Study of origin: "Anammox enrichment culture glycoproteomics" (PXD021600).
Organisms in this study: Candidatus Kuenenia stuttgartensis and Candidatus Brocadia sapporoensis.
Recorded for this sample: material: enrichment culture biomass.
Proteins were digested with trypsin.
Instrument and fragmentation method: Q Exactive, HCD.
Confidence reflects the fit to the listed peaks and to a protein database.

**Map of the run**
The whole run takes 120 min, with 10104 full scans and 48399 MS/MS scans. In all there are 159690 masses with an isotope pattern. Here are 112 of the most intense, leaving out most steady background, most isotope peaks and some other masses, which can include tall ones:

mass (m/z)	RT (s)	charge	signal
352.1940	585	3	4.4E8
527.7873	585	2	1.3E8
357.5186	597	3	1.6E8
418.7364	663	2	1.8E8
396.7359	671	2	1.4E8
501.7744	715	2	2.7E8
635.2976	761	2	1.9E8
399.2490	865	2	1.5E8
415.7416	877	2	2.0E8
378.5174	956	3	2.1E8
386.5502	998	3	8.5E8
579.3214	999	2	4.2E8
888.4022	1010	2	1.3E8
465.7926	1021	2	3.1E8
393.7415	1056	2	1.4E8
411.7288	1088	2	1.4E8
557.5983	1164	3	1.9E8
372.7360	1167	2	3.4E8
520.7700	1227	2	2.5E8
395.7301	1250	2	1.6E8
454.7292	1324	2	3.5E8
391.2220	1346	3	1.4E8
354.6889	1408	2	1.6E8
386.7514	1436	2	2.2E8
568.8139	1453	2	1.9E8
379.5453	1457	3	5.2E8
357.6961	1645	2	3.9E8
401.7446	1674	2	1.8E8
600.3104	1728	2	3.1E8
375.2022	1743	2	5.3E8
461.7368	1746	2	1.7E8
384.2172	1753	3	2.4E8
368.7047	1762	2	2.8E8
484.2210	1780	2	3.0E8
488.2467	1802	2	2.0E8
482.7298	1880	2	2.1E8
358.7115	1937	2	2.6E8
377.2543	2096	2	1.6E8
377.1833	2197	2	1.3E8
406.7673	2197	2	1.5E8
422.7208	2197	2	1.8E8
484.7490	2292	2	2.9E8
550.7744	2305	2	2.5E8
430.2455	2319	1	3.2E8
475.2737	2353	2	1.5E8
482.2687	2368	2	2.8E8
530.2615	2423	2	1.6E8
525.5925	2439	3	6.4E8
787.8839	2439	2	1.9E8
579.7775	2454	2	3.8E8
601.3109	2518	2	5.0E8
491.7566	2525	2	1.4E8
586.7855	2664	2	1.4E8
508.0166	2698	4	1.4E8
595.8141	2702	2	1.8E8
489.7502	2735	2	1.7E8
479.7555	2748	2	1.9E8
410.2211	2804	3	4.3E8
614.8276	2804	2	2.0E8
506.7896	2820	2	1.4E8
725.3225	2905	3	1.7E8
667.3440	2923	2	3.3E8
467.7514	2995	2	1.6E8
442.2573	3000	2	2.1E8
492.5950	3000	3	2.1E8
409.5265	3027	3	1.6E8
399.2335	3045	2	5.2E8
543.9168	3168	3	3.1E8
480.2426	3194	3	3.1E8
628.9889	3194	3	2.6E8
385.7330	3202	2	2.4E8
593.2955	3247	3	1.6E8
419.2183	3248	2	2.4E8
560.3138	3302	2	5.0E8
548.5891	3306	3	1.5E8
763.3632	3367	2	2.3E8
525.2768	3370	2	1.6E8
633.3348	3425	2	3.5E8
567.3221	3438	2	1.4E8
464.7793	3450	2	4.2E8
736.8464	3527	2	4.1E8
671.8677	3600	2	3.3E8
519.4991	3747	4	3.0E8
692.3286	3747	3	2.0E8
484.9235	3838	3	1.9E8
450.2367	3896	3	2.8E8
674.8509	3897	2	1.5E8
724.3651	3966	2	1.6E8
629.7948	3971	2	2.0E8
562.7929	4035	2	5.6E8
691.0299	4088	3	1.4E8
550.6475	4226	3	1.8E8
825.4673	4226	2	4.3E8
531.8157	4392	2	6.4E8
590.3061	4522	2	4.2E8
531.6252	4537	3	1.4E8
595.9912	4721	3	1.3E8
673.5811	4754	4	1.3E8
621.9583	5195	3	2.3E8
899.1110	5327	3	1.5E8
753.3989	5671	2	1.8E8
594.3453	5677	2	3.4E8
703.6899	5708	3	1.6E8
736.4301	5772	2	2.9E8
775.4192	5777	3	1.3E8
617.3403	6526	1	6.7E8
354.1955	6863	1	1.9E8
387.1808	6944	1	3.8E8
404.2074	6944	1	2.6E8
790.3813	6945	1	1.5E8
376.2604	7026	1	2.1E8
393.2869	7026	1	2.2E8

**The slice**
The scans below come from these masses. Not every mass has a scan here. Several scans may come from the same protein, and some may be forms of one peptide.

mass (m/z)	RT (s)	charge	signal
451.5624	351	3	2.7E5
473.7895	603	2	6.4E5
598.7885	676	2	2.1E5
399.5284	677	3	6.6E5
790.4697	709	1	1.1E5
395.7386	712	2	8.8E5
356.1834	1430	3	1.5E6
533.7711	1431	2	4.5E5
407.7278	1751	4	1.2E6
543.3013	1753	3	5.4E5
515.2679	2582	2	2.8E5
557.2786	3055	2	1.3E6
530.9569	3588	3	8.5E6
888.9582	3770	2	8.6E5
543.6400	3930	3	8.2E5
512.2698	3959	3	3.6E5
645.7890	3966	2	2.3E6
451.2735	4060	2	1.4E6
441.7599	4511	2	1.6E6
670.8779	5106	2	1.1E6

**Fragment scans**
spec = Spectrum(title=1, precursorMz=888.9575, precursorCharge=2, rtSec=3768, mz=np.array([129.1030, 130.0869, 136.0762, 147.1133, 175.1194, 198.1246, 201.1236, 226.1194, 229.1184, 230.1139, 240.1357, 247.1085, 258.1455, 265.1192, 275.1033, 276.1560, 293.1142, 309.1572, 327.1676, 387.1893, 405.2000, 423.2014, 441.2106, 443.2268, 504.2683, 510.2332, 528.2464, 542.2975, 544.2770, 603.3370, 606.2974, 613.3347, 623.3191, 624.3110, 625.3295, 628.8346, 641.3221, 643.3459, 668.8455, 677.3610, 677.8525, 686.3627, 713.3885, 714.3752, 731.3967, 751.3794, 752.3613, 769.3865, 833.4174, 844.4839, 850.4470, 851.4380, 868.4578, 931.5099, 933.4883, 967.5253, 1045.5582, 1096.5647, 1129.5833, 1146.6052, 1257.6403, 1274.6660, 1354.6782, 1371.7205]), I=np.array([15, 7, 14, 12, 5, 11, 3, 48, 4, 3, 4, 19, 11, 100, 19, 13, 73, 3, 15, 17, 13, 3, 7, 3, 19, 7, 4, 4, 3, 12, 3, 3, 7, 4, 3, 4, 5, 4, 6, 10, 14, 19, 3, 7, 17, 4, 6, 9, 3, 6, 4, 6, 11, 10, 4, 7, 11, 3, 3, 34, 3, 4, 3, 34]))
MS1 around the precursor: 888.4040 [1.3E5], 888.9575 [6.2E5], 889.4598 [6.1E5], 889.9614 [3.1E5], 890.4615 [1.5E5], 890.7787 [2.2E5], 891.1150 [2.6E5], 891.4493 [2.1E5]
Interpretation: EYIPQTNSIQVVEEK
Confidence in the match: near certain, 99%
Peak identities: 147.1133 y1 +K | 276.1560 y2 +E | 405.2000 y3 +E | 504.2683 y4 +V | 603.3370 y5 +V | 731.3967 y6 +Q | 844.4839 y7 +I | 931.5099 y8 +S | 1045.5582 y9 +N | 1146.6052 y10 +T | 1274.6660 y11 +Q | 1371.7205 y12 +P | 686.3627 y12^2+ | 293.1142 b2 +EY | 129.1030 y1-18 | 130.0869 y1-17 | 258.1455 y2-18 | 387.1893 y3-18 | 713.3885 y6-18 | 714.3752 y6-17 | 1129.5833 y10-17 | 1257.6403 y11-17 | 628.8346 y11-18^2+ | 677.3610 y12-18^2+ | 677.8525 y12-17^2+ | 275.1033 b2-18 | 265.1192 a2 | 198.1246 int(PQ-28) | 201.1236 int(SI) | 226.1194 int(PQ) | 229.1184 int(VE) | 230.1139 int(QT) | 309.1572 int(PQT-18) | 327.1676 int(PQT) | 441.2106 int(PQTN) | 443.2268 int(NSIQ) | 528.2464 int(PQTNS) | 136.0762 imm. Y

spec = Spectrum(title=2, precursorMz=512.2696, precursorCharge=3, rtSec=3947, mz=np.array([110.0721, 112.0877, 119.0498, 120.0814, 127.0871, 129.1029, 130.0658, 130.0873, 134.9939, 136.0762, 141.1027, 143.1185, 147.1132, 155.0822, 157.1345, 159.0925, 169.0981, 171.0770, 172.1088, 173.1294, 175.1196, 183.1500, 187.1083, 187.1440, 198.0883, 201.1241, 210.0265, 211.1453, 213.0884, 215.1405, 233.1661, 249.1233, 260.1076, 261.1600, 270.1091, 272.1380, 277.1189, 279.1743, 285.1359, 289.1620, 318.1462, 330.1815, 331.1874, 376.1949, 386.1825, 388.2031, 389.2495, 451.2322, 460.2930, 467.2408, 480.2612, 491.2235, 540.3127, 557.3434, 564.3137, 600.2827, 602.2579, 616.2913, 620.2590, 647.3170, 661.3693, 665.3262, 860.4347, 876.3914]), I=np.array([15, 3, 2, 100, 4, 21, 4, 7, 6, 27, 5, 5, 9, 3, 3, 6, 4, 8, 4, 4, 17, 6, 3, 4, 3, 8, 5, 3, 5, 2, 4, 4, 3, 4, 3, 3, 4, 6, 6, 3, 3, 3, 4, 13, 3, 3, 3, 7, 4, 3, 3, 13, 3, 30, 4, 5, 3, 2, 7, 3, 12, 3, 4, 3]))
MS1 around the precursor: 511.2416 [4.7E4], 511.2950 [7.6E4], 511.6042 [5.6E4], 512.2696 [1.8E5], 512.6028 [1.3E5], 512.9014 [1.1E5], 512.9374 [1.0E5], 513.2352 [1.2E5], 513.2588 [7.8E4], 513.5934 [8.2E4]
Interpretation: unidentified
Seems to contain ions of: KMQPDFEPIFER (3+), giving 175.1196 y1 | 388.2031 b3 | 451.2322 y3 | 564.3137 y4 | 600.2827 b5 | 661.3693 y5 | 876.3914 b7

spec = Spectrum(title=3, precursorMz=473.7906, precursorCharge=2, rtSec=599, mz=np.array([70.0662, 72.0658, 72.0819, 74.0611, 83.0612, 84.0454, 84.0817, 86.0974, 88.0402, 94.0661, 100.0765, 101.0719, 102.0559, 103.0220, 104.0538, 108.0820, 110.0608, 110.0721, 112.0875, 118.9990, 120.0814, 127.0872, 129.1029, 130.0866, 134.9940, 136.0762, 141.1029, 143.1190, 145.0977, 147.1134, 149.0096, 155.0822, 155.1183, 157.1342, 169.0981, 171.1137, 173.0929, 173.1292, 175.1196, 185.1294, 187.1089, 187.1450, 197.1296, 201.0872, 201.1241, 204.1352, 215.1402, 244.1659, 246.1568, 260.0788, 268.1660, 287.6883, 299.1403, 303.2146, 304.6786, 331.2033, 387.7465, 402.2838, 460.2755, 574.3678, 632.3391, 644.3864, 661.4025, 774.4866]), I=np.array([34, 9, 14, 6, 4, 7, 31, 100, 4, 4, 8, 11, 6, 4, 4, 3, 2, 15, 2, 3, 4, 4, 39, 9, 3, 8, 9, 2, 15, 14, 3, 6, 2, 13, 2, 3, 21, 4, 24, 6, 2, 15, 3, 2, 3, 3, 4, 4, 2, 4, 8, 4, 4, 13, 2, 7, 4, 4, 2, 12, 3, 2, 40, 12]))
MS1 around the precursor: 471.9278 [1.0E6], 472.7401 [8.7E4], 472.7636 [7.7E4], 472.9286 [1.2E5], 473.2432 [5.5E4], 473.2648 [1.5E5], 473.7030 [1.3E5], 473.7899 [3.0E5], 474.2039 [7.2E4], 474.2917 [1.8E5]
Interpretation: ATISTAVKR
Confidence in the match: near certain, 99%
Peak identities: 175.1196 y1 +R | 303.2146 y2 +K | 402.2838 y3 +V | 574.3678 y5 +TA | 287.6883 y5^2+ | 661.4025 y6 +S | 331.2033 y6^2+ | 774.4866 y7 +I | 387.7465 y7^2+ | 173.0929 b2 +AT | 155.0822 b2-18 | 268.1660 b3-18 | 145.0977 a2 | 143.1190 int(AV-28) | 171.1137 int(AV) | 173.1292 int(IS-28) | 187.1450 int(TI-28) | 197.1296 int(TI-18) | 201.1241 int(IS) | 215.1402 int(TI) | 72.0819 imm. V | 74.0611 imm. T | 84.0817 imm. K-17 | 86.0974 imm. L/I | 112.0875 imm. R-17

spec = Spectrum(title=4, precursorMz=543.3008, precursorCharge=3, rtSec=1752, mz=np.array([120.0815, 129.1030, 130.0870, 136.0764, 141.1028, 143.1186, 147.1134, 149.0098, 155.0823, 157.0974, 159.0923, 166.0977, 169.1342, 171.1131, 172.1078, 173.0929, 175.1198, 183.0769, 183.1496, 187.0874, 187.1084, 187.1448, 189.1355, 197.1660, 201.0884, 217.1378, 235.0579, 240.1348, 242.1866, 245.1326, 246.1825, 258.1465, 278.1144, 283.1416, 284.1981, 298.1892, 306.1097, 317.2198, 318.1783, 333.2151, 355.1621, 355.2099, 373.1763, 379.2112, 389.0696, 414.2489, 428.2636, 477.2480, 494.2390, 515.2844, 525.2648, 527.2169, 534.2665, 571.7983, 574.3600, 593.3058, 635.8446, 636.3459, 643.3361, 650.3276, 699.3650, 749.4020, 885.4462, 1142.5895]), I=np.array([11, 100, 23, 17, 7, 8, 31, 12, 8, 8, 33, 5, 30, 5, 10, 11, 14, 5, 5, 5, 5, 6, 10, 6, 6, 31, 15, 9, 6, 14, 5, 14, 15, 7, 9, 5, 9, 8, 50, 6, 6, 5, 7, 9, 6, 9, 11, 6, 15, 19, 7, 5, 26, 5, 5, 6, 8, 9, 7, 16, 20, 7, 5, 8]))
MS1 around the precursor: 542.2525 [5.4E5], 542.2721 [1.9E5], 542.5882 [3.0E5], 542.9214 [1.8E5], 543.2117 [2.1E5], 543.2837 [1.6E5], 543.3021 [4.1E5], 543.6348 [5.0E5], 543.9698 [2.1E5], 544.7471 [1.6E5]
Interpretation: LMLKGETSGHIQSVK
Confidence in the match: near certain, 99%
Peak identities: 147.1134 y1 +K | 246.1825 y2 +V | 333.2151 y3 +S | 574.3600 y5 +IQ | 1142.5895 y11 | 571.7983 y11^2+ | 635.8446 y12^2+ +K | 245.1326 b2 +LM | 129.1030 y1-18 | 130.0870 y1-17 | 749.4020 y14-17^2+ | 217.1378 a2 | 636.3459 y12^2+ M+1

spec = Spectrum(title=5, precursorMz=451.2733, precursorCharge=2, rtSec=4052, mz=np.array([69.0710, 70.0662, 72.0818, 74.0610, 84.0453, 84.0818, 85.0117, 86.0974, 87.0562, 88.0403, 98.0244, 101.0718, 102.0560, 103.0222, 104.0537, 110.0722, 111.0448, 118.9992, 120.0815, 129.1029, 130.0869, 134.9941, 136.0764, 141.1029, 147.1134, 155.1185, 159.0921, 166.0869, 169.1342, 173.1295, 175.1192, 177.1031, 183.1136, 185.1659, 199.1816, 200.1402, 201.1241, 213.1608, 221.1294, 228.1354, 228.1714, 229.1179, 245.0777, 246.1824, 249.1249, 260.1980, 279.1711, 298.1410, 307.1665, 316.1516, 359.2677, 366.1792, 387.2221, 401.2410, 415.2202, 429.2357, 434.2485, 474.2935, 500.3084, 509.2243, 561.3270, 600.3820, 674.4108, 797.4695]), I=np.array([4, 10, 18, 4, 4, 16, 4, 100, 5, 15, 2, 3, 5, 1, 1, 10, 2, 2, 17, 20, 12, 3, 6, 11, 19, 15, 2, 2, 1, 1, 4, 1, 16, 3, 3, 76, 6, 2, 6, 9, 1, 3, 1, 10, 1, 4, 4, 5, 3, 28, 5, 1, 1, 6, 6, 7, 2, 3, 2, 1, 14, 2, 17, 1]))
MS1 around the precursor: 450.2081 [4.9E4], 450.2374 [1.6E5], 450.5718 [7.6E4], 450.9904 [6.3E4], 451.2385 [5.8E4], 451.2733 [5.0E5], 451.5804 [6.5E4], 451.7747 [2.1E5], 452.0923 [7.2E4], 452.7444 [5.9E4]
Interpretation: NIISDLVK
Confidence in the match: near certain, 99%
Peak identities: 147.1134 y1 +K | 246.1824 y2 +V | 359.2677 y3 +L | 474.2935 y4 +D | 561.3270 y5 +S | 674.4108 y6 +I | 228.1354 b2 +NI | 129.1029 y1-18 | 130.0869 y1-17 | 228.1714 y2-18 | 87.0562 a1 | 200.1402 a2 | 173.1295 int(IS-28) | 183.1136 int(IS-18) | 185.1659 int(LV-28) | 201.1241 int(IS) | 213.1608 int(LV) | 229.1179 int(DL) | 298.1410 int(ISD-18) | 316.1516 int(ISD) | 415.2202 int(SDLV) | 429.2357 int(IISD) | 72.0818 imm. V | 84.0818 imm. K-17 | 86.0974 imm. L/I | 88.0403 imm. D

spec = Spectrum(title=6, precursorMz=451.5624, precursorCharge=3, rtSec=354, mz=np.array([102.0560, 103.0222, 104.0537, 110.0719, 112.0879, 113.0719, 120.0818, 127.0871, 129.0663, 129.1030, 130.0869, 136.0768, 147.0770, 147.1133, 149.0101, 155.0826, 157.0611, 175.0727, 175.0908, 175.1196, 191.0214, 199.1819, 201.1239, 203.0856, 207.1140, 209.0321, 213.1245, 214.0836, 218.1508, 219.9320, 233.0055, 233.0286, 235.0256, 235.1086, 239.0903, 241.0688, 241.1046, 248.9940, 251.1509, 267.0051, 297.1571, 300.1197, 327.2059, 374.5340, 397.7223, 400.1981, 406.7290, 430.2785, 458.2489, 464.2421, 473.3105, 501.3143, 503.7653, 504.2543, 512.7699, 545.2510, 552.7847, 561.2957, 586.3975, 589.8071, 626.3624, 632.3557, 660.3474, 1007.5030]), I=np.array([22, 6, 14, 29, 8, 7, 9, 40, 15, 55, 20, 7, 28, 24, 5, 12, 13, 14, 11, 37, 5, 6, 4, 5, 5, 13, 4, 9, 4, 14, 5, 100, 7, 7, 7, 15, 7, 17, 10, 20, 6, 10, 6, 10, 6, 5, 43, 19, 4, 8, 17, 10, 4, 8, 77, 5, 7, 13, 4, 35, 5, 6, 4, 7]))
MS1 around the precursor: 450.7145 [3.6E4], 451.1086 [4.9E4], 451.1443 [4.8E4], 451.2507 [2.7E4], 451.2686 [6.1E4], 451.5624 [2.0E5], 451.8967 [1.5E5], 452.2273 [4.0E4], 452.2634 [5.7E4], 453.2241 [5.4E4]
Interpretation: SSGPPDSLHGSRR
Confidence in the match: near certain, 99%
Peak identities: 175.1196 y1 +R | 406.7290 y7^2+ | 464.2421 y8^2+ +D | 512.7699 y9^2+ +P | 561.2957 y10^2+ +P | 374.5340 y10^3+ | 589.8071 y11^2+ +G | 175.0727 b2 +SS | 458.2489 y4-17 | 397.7223 y7-18^2+ | 1007.5030 y9-17 | 503.7653 y9-18^2+ | 504.2543 y9-17^2+ | 552.7847 y10-17^2+ | 157.0611 b2-18 | 214.0836 b3-18 | 147.0770 a2 | 300.1197 int(PDS) | 110.0719 imm. H | 112.0879 imm. R-17

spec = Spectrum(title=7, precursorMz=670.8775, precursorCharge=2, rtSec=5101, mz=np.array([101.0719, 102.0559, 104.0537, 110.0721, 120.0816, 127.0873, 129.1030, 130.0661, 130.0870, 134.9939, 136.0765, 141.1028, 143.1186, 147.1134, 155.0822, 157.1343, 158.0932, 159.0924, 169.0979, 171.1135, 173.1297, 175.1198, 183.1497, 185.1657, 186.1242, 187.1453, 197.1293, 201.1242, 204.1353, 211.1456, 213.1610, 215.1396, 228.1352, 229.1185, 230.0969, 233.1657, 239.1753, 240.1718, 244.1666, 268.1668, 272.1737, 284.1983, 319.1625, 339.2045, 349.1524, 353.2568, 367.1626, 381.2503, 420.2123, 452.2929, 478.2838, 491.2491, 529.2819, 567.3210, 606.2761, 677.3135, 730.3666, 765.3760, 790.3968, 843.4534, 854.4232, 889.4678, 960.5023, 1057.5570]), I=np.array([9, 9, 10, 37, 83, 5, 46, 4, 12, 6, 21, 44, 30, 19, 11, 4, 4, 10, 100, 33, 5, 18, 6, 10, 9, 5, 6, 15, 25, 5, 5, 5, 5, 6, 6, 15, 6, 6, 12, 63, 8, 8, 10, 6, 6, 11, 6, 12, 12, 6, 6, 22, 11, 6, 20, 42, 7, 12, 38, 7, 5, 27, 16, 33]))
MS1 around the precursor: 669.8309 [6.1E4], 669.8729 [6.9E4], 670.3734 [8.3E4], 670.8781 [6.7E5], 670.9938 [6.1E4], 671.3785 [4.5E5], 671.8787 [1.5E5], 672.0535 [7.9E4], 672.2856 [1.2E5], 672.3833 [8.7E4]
Interpretation: GLIPAVIADATDGK
Confidence in the match: near certain, 99%
Peak identities: 147.1134 y1 +K | 204.1353 y2 +G | 319.1625 y3 +D | 420.2123 y4 +T | 491.2491 y5 +A | 606.2761 y6 +D | 677.3135 y7 +A | 790.3968 y8 +I | 889.4678 y9 +V | 960.5023 y10 +A | 1057.5570 y11 +P | 529.2819 y11^2+ | 171.1135 b2 +GL | 284.1983 b3 +I | 381.2503 b4 +P | 452.2929 b5 +A | 129.1030 y1-18 | 130.0870 y1-17 | 186.1242 y2-18 | 143.1186 a2 | 353.2568 a4 | 268.1668 int(PAV)

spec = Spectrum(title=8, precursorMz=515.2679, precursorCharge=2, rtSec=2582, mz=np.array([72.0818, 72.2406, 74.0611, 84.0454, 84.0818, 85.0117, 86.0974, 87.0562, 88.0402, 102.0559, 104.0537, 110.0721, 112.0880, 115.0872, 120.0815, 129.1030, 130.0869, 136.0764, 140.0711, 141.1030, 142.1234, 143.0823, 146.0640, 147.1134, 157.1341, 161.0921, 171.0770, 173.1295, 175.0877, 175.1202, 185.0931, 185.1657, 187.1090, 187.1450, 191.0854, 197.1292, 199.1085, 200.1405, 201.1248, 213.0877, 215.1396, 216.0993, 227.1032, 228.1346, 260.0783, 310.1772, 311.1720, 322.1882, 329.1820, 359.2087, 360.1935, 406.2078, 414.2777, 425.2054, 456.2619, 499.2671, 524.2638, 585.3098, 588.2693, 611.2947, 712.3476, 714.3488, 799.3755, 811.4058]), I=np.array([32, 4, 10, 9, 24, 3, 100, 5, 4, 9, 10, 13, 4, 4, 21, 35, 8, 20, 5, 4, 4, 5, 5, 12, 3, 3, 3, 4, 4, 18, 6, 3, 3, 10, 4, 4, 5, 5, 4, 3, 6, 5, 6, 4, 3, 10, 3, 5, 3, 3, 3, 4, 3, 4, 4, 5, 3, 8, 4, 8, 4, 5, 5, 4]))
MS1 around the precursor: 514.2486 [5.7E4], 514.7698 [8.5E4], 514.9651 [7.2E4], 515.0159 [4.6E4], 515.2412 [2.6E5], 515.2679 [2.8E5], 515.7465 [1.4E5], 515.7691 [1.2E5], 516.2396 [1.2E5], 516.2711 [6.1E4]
Interpretation: ITNIYDYK
Confidence in the match: near certain, 99%
Peak identities: 147.1134 y1 +K | 310.1772 y2 +Y | 425.2054 y3 +D | 588.2693 y4 +Y | 215.1396 b2 +IT | 329.1820 b3 +N | 129.1030 y1-18 | 130.0869 y1-17 | 197.1292 b2-18 | 311.1720 b3-18 | 187.1450 a2 | 74.0611 imm. T | 84.0818 imm. K-17 | 86.0974 imm. L/I | 87.0562 imm. N | 88.0402 imm. D | 136.0764 imm. Y

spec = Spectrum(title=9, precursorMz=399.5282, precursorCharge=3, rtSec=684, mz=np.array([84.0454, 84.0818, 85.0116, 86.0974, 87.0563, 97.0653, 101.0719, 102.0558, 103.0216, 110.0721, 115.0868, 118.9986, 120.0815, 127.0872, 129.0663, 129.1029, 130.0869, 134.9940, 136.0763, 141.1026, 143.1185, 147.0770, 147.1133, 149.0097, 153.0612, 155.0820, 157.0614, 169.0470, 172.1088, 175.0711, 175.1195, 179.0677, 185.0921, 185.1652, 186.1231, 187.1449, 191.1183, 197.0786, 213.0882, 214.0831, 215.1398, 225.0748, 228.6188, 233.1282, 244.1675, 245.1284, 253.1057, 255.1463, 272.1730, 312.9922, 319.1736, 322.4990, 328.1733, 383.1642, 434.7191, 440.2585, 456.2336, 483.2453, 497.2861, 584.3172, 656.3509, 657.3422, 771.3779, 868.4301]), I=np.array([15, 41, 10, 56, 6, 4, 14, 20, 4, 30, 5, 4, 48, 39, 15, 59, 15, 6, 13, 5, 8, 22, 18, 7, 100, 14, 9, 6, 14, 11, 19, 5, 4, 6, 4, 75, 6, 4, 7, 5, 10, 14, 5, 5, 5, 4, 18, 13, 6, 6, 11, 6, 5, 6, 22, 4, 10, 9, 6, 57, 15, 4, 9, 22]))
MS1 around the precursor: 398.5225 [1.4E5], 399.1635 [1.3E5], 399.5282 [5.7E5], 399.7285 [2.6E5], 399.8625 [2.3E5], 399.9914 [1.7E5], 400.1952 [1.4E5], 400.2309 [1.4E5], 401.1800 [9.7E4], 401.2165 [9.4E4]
Against scan 6, the neutral mass is about 156.10 Da lighter. Shared peaks include that scan's b2 and y1. Shifted by that mass, divided by the ion's charge: scan 6's y9^2+ to 434.7191 (y8^2+ here), y10^2+ to 483.2453 (y9^2+ here), y10^3+ to 322.4990 (y9^3+ here).
Interpretation: SSGPPDSLHGSR
Confidence in the match: near certain, 99%
Peak identities: 175.1195 y1 +R | 319.1736 y3 +GS | 456.2336 y4 +H | 228.6188 y4^2+ | 656.3509 y6 +SL | 771.3779 y7 +D | 868.4301 y8 +P | 434.7191 y8^2+ | 483.2453 y9^2+ +P | 322.4990 y9^3+ | 175.0711 b2 +SS | 245.1284 y2-17 | 157.0614 b2-18 | 214.0831 b3-18 | 147.0770 a2 | 86.0974 imm. L/I | 110.0721 imm. H

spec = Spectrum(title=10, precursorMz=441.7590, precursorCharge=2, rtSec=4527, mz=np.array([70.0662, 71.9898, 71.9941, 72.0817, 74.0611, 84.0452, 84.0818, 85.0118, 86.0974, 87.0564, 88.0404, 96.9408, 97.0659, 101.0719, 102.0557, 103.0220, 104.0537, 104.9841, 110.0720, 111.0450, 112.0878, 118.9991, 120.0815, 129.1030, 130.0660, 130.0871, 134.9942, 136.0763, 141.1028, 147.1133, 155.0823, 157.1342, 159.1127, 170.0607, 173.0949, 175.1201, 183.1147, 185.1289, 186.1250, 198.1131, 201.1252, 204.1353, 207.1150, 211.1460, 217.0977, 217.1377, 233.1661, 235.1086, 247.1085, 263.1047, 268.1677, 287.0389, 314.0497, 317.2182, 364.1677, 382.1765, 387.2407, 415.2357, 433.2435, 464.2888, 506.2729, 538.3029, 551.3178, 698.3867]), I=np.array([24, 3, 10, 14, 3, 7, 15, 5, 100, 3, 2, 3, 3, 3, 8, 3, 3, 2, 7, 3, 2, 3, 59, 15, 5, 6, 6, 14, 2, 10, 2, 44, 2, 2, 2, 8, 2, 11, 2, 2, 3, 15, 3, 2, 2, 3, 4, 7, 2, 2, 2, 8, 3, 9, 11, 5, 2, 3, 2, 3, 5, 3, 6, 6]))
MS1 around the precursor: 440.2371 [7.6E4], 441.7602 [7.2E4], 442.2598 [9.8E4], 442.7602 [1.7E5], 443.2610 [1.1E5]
Interpretation: ALFSFIGK
Confidence in the match: near certain, 99%
Peak identities: 147.1133 y1 +K | 204.1353 y2 +G | 317.2182 y3 +I | 464.2888 y4 +F | 551.3178 y5 +S | 698.3867 y6 +F | 185.1289 b2 +AL | 129.1030 y1-18 | 130.0871 y1-17 | 186.1250 y2-18 | 157.1342 a2 | 433.2435 precursor-17^2+ | 207.1150 int(FS-28) | 217.0977 int(FS-18) | 235.1086 int(FS) | 364.1677 int(FSF-18) | 382.1765 int(FSF) | 84.0818 imm. K-17 | 86.0974 imm. L/I | 120.0815 imm. F

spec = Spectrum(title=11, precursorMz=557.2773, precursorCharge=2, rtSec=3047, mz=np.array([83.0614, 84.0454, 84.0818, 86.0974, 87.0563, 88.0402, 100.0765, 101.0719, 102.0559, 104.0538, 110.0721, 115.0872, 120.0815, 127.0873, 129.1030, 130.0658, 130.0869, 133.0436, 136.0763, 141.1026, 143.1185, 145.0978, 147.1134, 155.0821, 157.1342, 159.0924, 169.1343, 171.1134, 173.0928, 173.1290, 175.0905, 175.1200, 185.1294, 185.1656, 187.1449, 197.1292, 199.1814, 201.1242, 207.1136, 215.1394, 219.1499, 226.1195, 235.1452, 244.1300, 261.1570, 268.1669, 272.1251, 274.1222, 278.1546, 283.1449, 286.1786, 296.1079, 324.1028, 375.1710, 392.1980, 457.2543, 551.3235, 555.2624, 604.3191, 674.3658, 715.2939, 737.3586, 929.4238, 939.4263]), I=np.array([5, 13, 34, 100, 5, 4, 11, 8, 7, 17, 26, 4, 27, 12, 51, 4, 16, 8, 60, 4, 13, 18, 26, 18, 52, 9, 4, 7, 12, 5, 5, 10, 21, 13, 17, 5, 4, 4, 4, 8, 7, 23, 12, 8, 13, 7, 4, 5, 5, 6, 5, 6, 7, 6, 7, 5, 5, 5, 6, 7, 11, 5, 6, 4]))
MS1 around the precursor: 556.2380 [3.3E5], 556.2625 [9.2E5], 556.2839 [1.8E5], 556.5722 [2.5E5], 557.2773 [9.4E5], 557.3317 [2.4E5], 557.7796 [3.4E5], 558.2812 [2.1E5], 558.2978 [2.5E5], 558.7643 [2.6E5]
Interpretation: ALTLC[Carbamidomethyl]YMNK
Confidence in the match: near certain, 99%
Peak identities: 147.1134 y1 +K | 261.1570 y2 +N | 392.1980 y3 +M | 555.2624 y4 +Y | 715.2939 y5 +C[Carbamidomethyl] | 929.4238 y7 +TL | 185.1294 b2 +AL | 286.1786 b3 +T | 129.1030 y1-18 | 130.0869 y1-17 | 244.1300 y2-17 | 375.1710 y3-17 | 268.1669 b3-18 | 157.1342 a2 | 187.1449 int(LT-28) | 197.1292 int(LT-18) | 215.1394 int(LT) | 274.1222 int(LC[Carbamidomethyl]) | 296.1079 int(C[Carbamidomethyl]Y-28) | 324.1028 int(C[Carbamidomethyl]Y) | 84.0818 imm. K-17 | 86.0974 imm. L/I | 87.0563 imm. N | 104.0538 imm. M | 133.0436 imm. C(cam) | 136.0763 imm. Y

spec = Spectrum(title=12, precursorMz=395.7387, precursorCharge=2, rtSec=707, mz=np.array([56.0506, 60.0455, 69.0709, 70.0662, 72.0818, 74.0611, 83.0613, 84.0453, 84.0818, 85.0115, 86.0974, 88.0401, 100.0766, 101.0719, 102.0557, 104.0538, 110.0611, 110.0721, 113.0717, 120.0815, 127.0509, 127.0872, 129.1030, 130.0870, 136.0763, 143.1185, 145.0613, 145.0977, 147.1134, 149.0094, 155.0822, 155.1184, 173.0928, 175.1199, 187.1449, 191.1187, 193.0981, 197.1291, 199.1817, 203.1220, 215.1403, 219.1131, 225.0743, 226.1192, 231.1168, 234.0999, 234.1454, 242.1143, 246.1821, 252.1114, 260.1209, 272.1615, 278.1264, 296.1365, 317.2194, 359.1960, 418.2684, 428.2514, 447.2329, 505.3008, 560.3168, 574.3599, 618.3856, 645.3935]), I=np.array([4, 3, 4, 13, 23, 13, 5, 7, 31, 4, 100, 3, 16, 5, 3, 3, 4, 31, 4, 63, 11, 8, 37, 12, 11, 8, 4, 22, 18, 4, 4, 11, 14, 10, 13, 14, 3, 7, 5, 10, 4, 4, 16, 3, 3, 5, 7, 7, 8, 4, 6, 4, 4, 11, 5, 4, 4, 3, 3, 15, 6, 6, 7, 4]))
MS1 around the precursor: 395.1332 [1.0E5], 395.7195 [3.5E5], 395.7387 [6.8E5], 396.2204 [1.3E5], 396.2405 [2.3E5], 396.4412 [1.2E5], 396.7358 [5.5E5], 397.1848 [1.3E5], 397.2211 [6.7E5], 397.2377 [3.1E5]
Compared with scan 3, this peptide measures about 156.10 Da lighter. Shared peaks include that scan's b2. Moved by the same mass: scan 3's y2 to 147.1134 (y1 here), y3 to 246.1821 (y2 here), y5 to 418.2684 (y4 here), y6 to 505.3008 (y5 here), y7 to 618.3856 (y6 here).
Interpretation: ATISTAVK
Confidence in the match: near certain, 99%
Peak identities: 147.1134 y1 +K | 246.1821 y2 +V | 317.2194 y3 +A | 418.2684 y4 +T | 505.3008 y5 +S | 618.3856 y6 +I | 173.0928 b2 +AT | 129.1030 y1-18 | 130.0870 y1-17 | 155.0822 b2-18 | 145.0977 a2 | 272.1615 int(TAV) | 359.1960 int(STAV) | 60.0455 imm. S | 72.0818 imm. V | 74.0611 imm. T | 84.0818 imm. K-17 | 86.0974 imm. L/I

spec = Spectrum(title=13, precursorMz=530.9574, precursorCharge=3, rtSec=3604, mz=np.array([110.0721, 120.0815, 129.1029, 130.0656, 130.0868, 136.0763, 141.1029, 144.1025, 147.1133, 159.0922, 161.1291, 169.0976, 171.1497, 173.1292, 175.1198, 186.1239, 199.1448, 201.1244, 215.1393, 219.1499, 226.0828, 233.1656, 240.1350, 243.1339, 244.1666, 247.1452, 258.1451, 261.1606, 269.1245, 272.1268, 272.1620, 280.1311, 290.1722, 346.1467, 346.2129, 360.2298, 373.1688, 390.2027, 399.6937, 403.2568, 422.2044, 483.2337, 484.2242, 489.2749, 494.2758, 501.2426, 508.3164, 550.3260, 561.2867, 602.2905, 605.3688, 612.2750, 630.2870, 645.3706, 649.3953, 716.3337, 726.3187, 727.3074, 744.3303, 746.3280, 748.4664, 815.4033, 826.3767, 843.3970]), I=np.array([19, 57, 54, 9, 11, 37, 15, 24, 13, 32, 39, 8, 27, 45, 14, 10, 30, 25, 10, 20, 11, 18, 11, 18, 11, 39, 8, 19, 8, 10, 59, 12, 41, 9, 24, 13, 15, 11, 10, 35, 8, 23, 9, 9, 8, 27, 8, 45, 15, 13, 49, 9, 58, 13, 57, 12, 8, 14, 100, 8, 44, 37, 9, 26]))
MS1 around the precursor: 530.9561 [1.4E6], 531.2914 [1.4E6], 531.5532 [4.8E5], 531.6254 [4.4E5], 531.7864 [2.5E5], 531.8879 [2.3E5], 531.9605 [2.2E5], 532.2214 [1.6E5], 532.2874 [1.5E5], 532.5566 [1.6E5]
Interpretation: none found

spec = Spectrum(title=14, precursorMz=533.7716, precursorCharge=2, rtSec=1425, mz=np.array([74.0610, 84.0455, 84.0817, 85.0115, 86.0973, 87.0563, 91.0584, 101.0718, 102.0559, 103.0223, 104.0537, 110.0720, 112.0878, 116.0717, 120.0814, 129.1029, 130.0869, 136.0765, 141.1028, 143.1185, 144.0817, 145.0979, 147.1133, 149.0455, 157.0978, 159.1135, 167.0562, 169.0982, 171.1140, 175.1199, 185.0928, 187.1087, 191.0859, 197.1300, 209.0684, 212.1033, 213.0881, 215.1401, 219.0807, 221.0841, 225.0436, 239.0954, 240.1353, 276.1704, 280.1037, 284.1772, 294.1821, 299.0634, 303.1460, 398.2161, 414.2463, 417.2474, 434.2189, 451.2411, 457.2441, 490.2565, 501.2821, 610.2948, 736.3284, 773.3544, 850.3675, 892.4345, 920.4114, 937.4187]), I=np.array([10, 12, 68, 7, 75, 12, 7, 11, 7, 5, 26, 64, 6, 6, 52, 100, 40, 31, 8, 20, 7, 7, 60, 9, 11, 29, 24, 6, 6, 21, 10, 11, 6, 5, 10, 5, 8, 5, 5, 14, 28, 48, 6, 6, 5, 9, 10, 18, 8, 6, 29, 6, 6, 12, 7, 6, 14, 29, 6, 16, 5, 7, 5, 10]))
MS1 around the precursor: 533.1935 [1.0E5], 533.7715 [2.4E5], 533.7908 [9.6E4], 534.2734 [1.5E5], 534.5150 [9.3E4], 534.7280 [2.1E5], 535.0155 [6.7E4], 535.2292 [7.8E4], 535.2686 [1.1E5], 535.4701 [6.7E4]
Interpretation: SPGRPDYFK
Confidence in the match: near certain, 99%
Peak identities: 147.1133 y1 +K | 294.1821 y2 +F | 457.2441 y3 +Y | 490.2565 y8^2+ | 185.0928 b2 +SP | 398.2161 b4 +GR | 610.2948 b6 +PD | 773.3544 b7 +Y | 129.1029 y1-18 | 130.0869 y1-17 | 276.1704 y2-18 | 157.0978 a2 | 84.0817 imm. K-17 | 112.0878 imm. R-17 | 120.0814 imm. F | 136.0765 imm. Y

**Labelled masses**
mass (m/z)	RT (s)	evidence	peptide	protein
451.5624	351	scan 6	SSGPPDSLHGSRR	PDZ domain-containing protein (Q1PUT2)
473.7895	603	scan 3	ATISTAVKR	PDZ domain-containing protein (Q1PUT2)
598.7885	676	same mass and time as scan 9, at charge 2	SSGPPDSLHGSR	PDZ domain-containing protein (Q1PUT2)
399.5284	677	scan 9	SSGPPDSLHGSR	PDZ domain-containing protein (Q1PUT2)
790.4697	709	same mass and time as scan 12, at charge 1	ATISTAVK	PDZ domain-containing protein (Q1PUT2)
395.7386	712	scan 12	ATISTAVK	PDZ domain-containing protein (Q1PUT2)
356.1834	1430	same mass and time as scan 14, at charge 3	SPGRPDYFK	PDZ domain-containing protein (Q1PUT2)
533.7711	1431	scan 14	SPGRPDYFK	PDZ domain-containing protein (Q1PUT2)
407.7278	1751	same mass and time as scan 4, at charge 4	LMLKGETSGHIQSVK	hisIE
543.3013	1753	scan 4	LMLKGETSGHIQSVK	hisIE
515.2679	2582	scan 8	ITNIYDYK	PDZ domain-containing protein (Q1PUT2)
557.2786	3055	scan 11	ALTLC[Carbamidomethyl]YMNK	hisIE
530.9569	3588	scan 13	unlabelled	-
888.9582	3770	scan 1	EYIPQTNSIQVVEEK	hisIE
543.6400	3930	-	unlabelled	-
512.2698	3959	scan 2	unlabelled	-
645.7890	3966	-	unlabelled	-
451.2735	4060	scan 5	NIISDLVK	PDZ domain-containing protein (Q1PUT2)
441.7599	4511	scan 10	ALFSFIGK	PDZ domain-containing protein (Q1PUT2)
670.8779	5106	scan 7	GLIPAVIADATDGK	hisIE

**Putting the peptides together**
- Scans 1, 4, 7 and 11: 4 peptides of Histidine biosynthesis bifunctional protein HisIE (hisIE, Q1PZK9, Kuenenia stuttgartiensis). These scans cover residues 13-35, 57-71 and 104-118 of its 127 residues.
- Scans 3, 5, 6, 8, 9, 10, 12 and 14: 8 peptides of PDZ domain-containing protein (KSMBR1_3243, Q1PUT2, Kuenenia stuttgartiensis). These scans cover residues 628-635, 662-670, 885-901, 904-916 and 963-970 of its 1003 residues.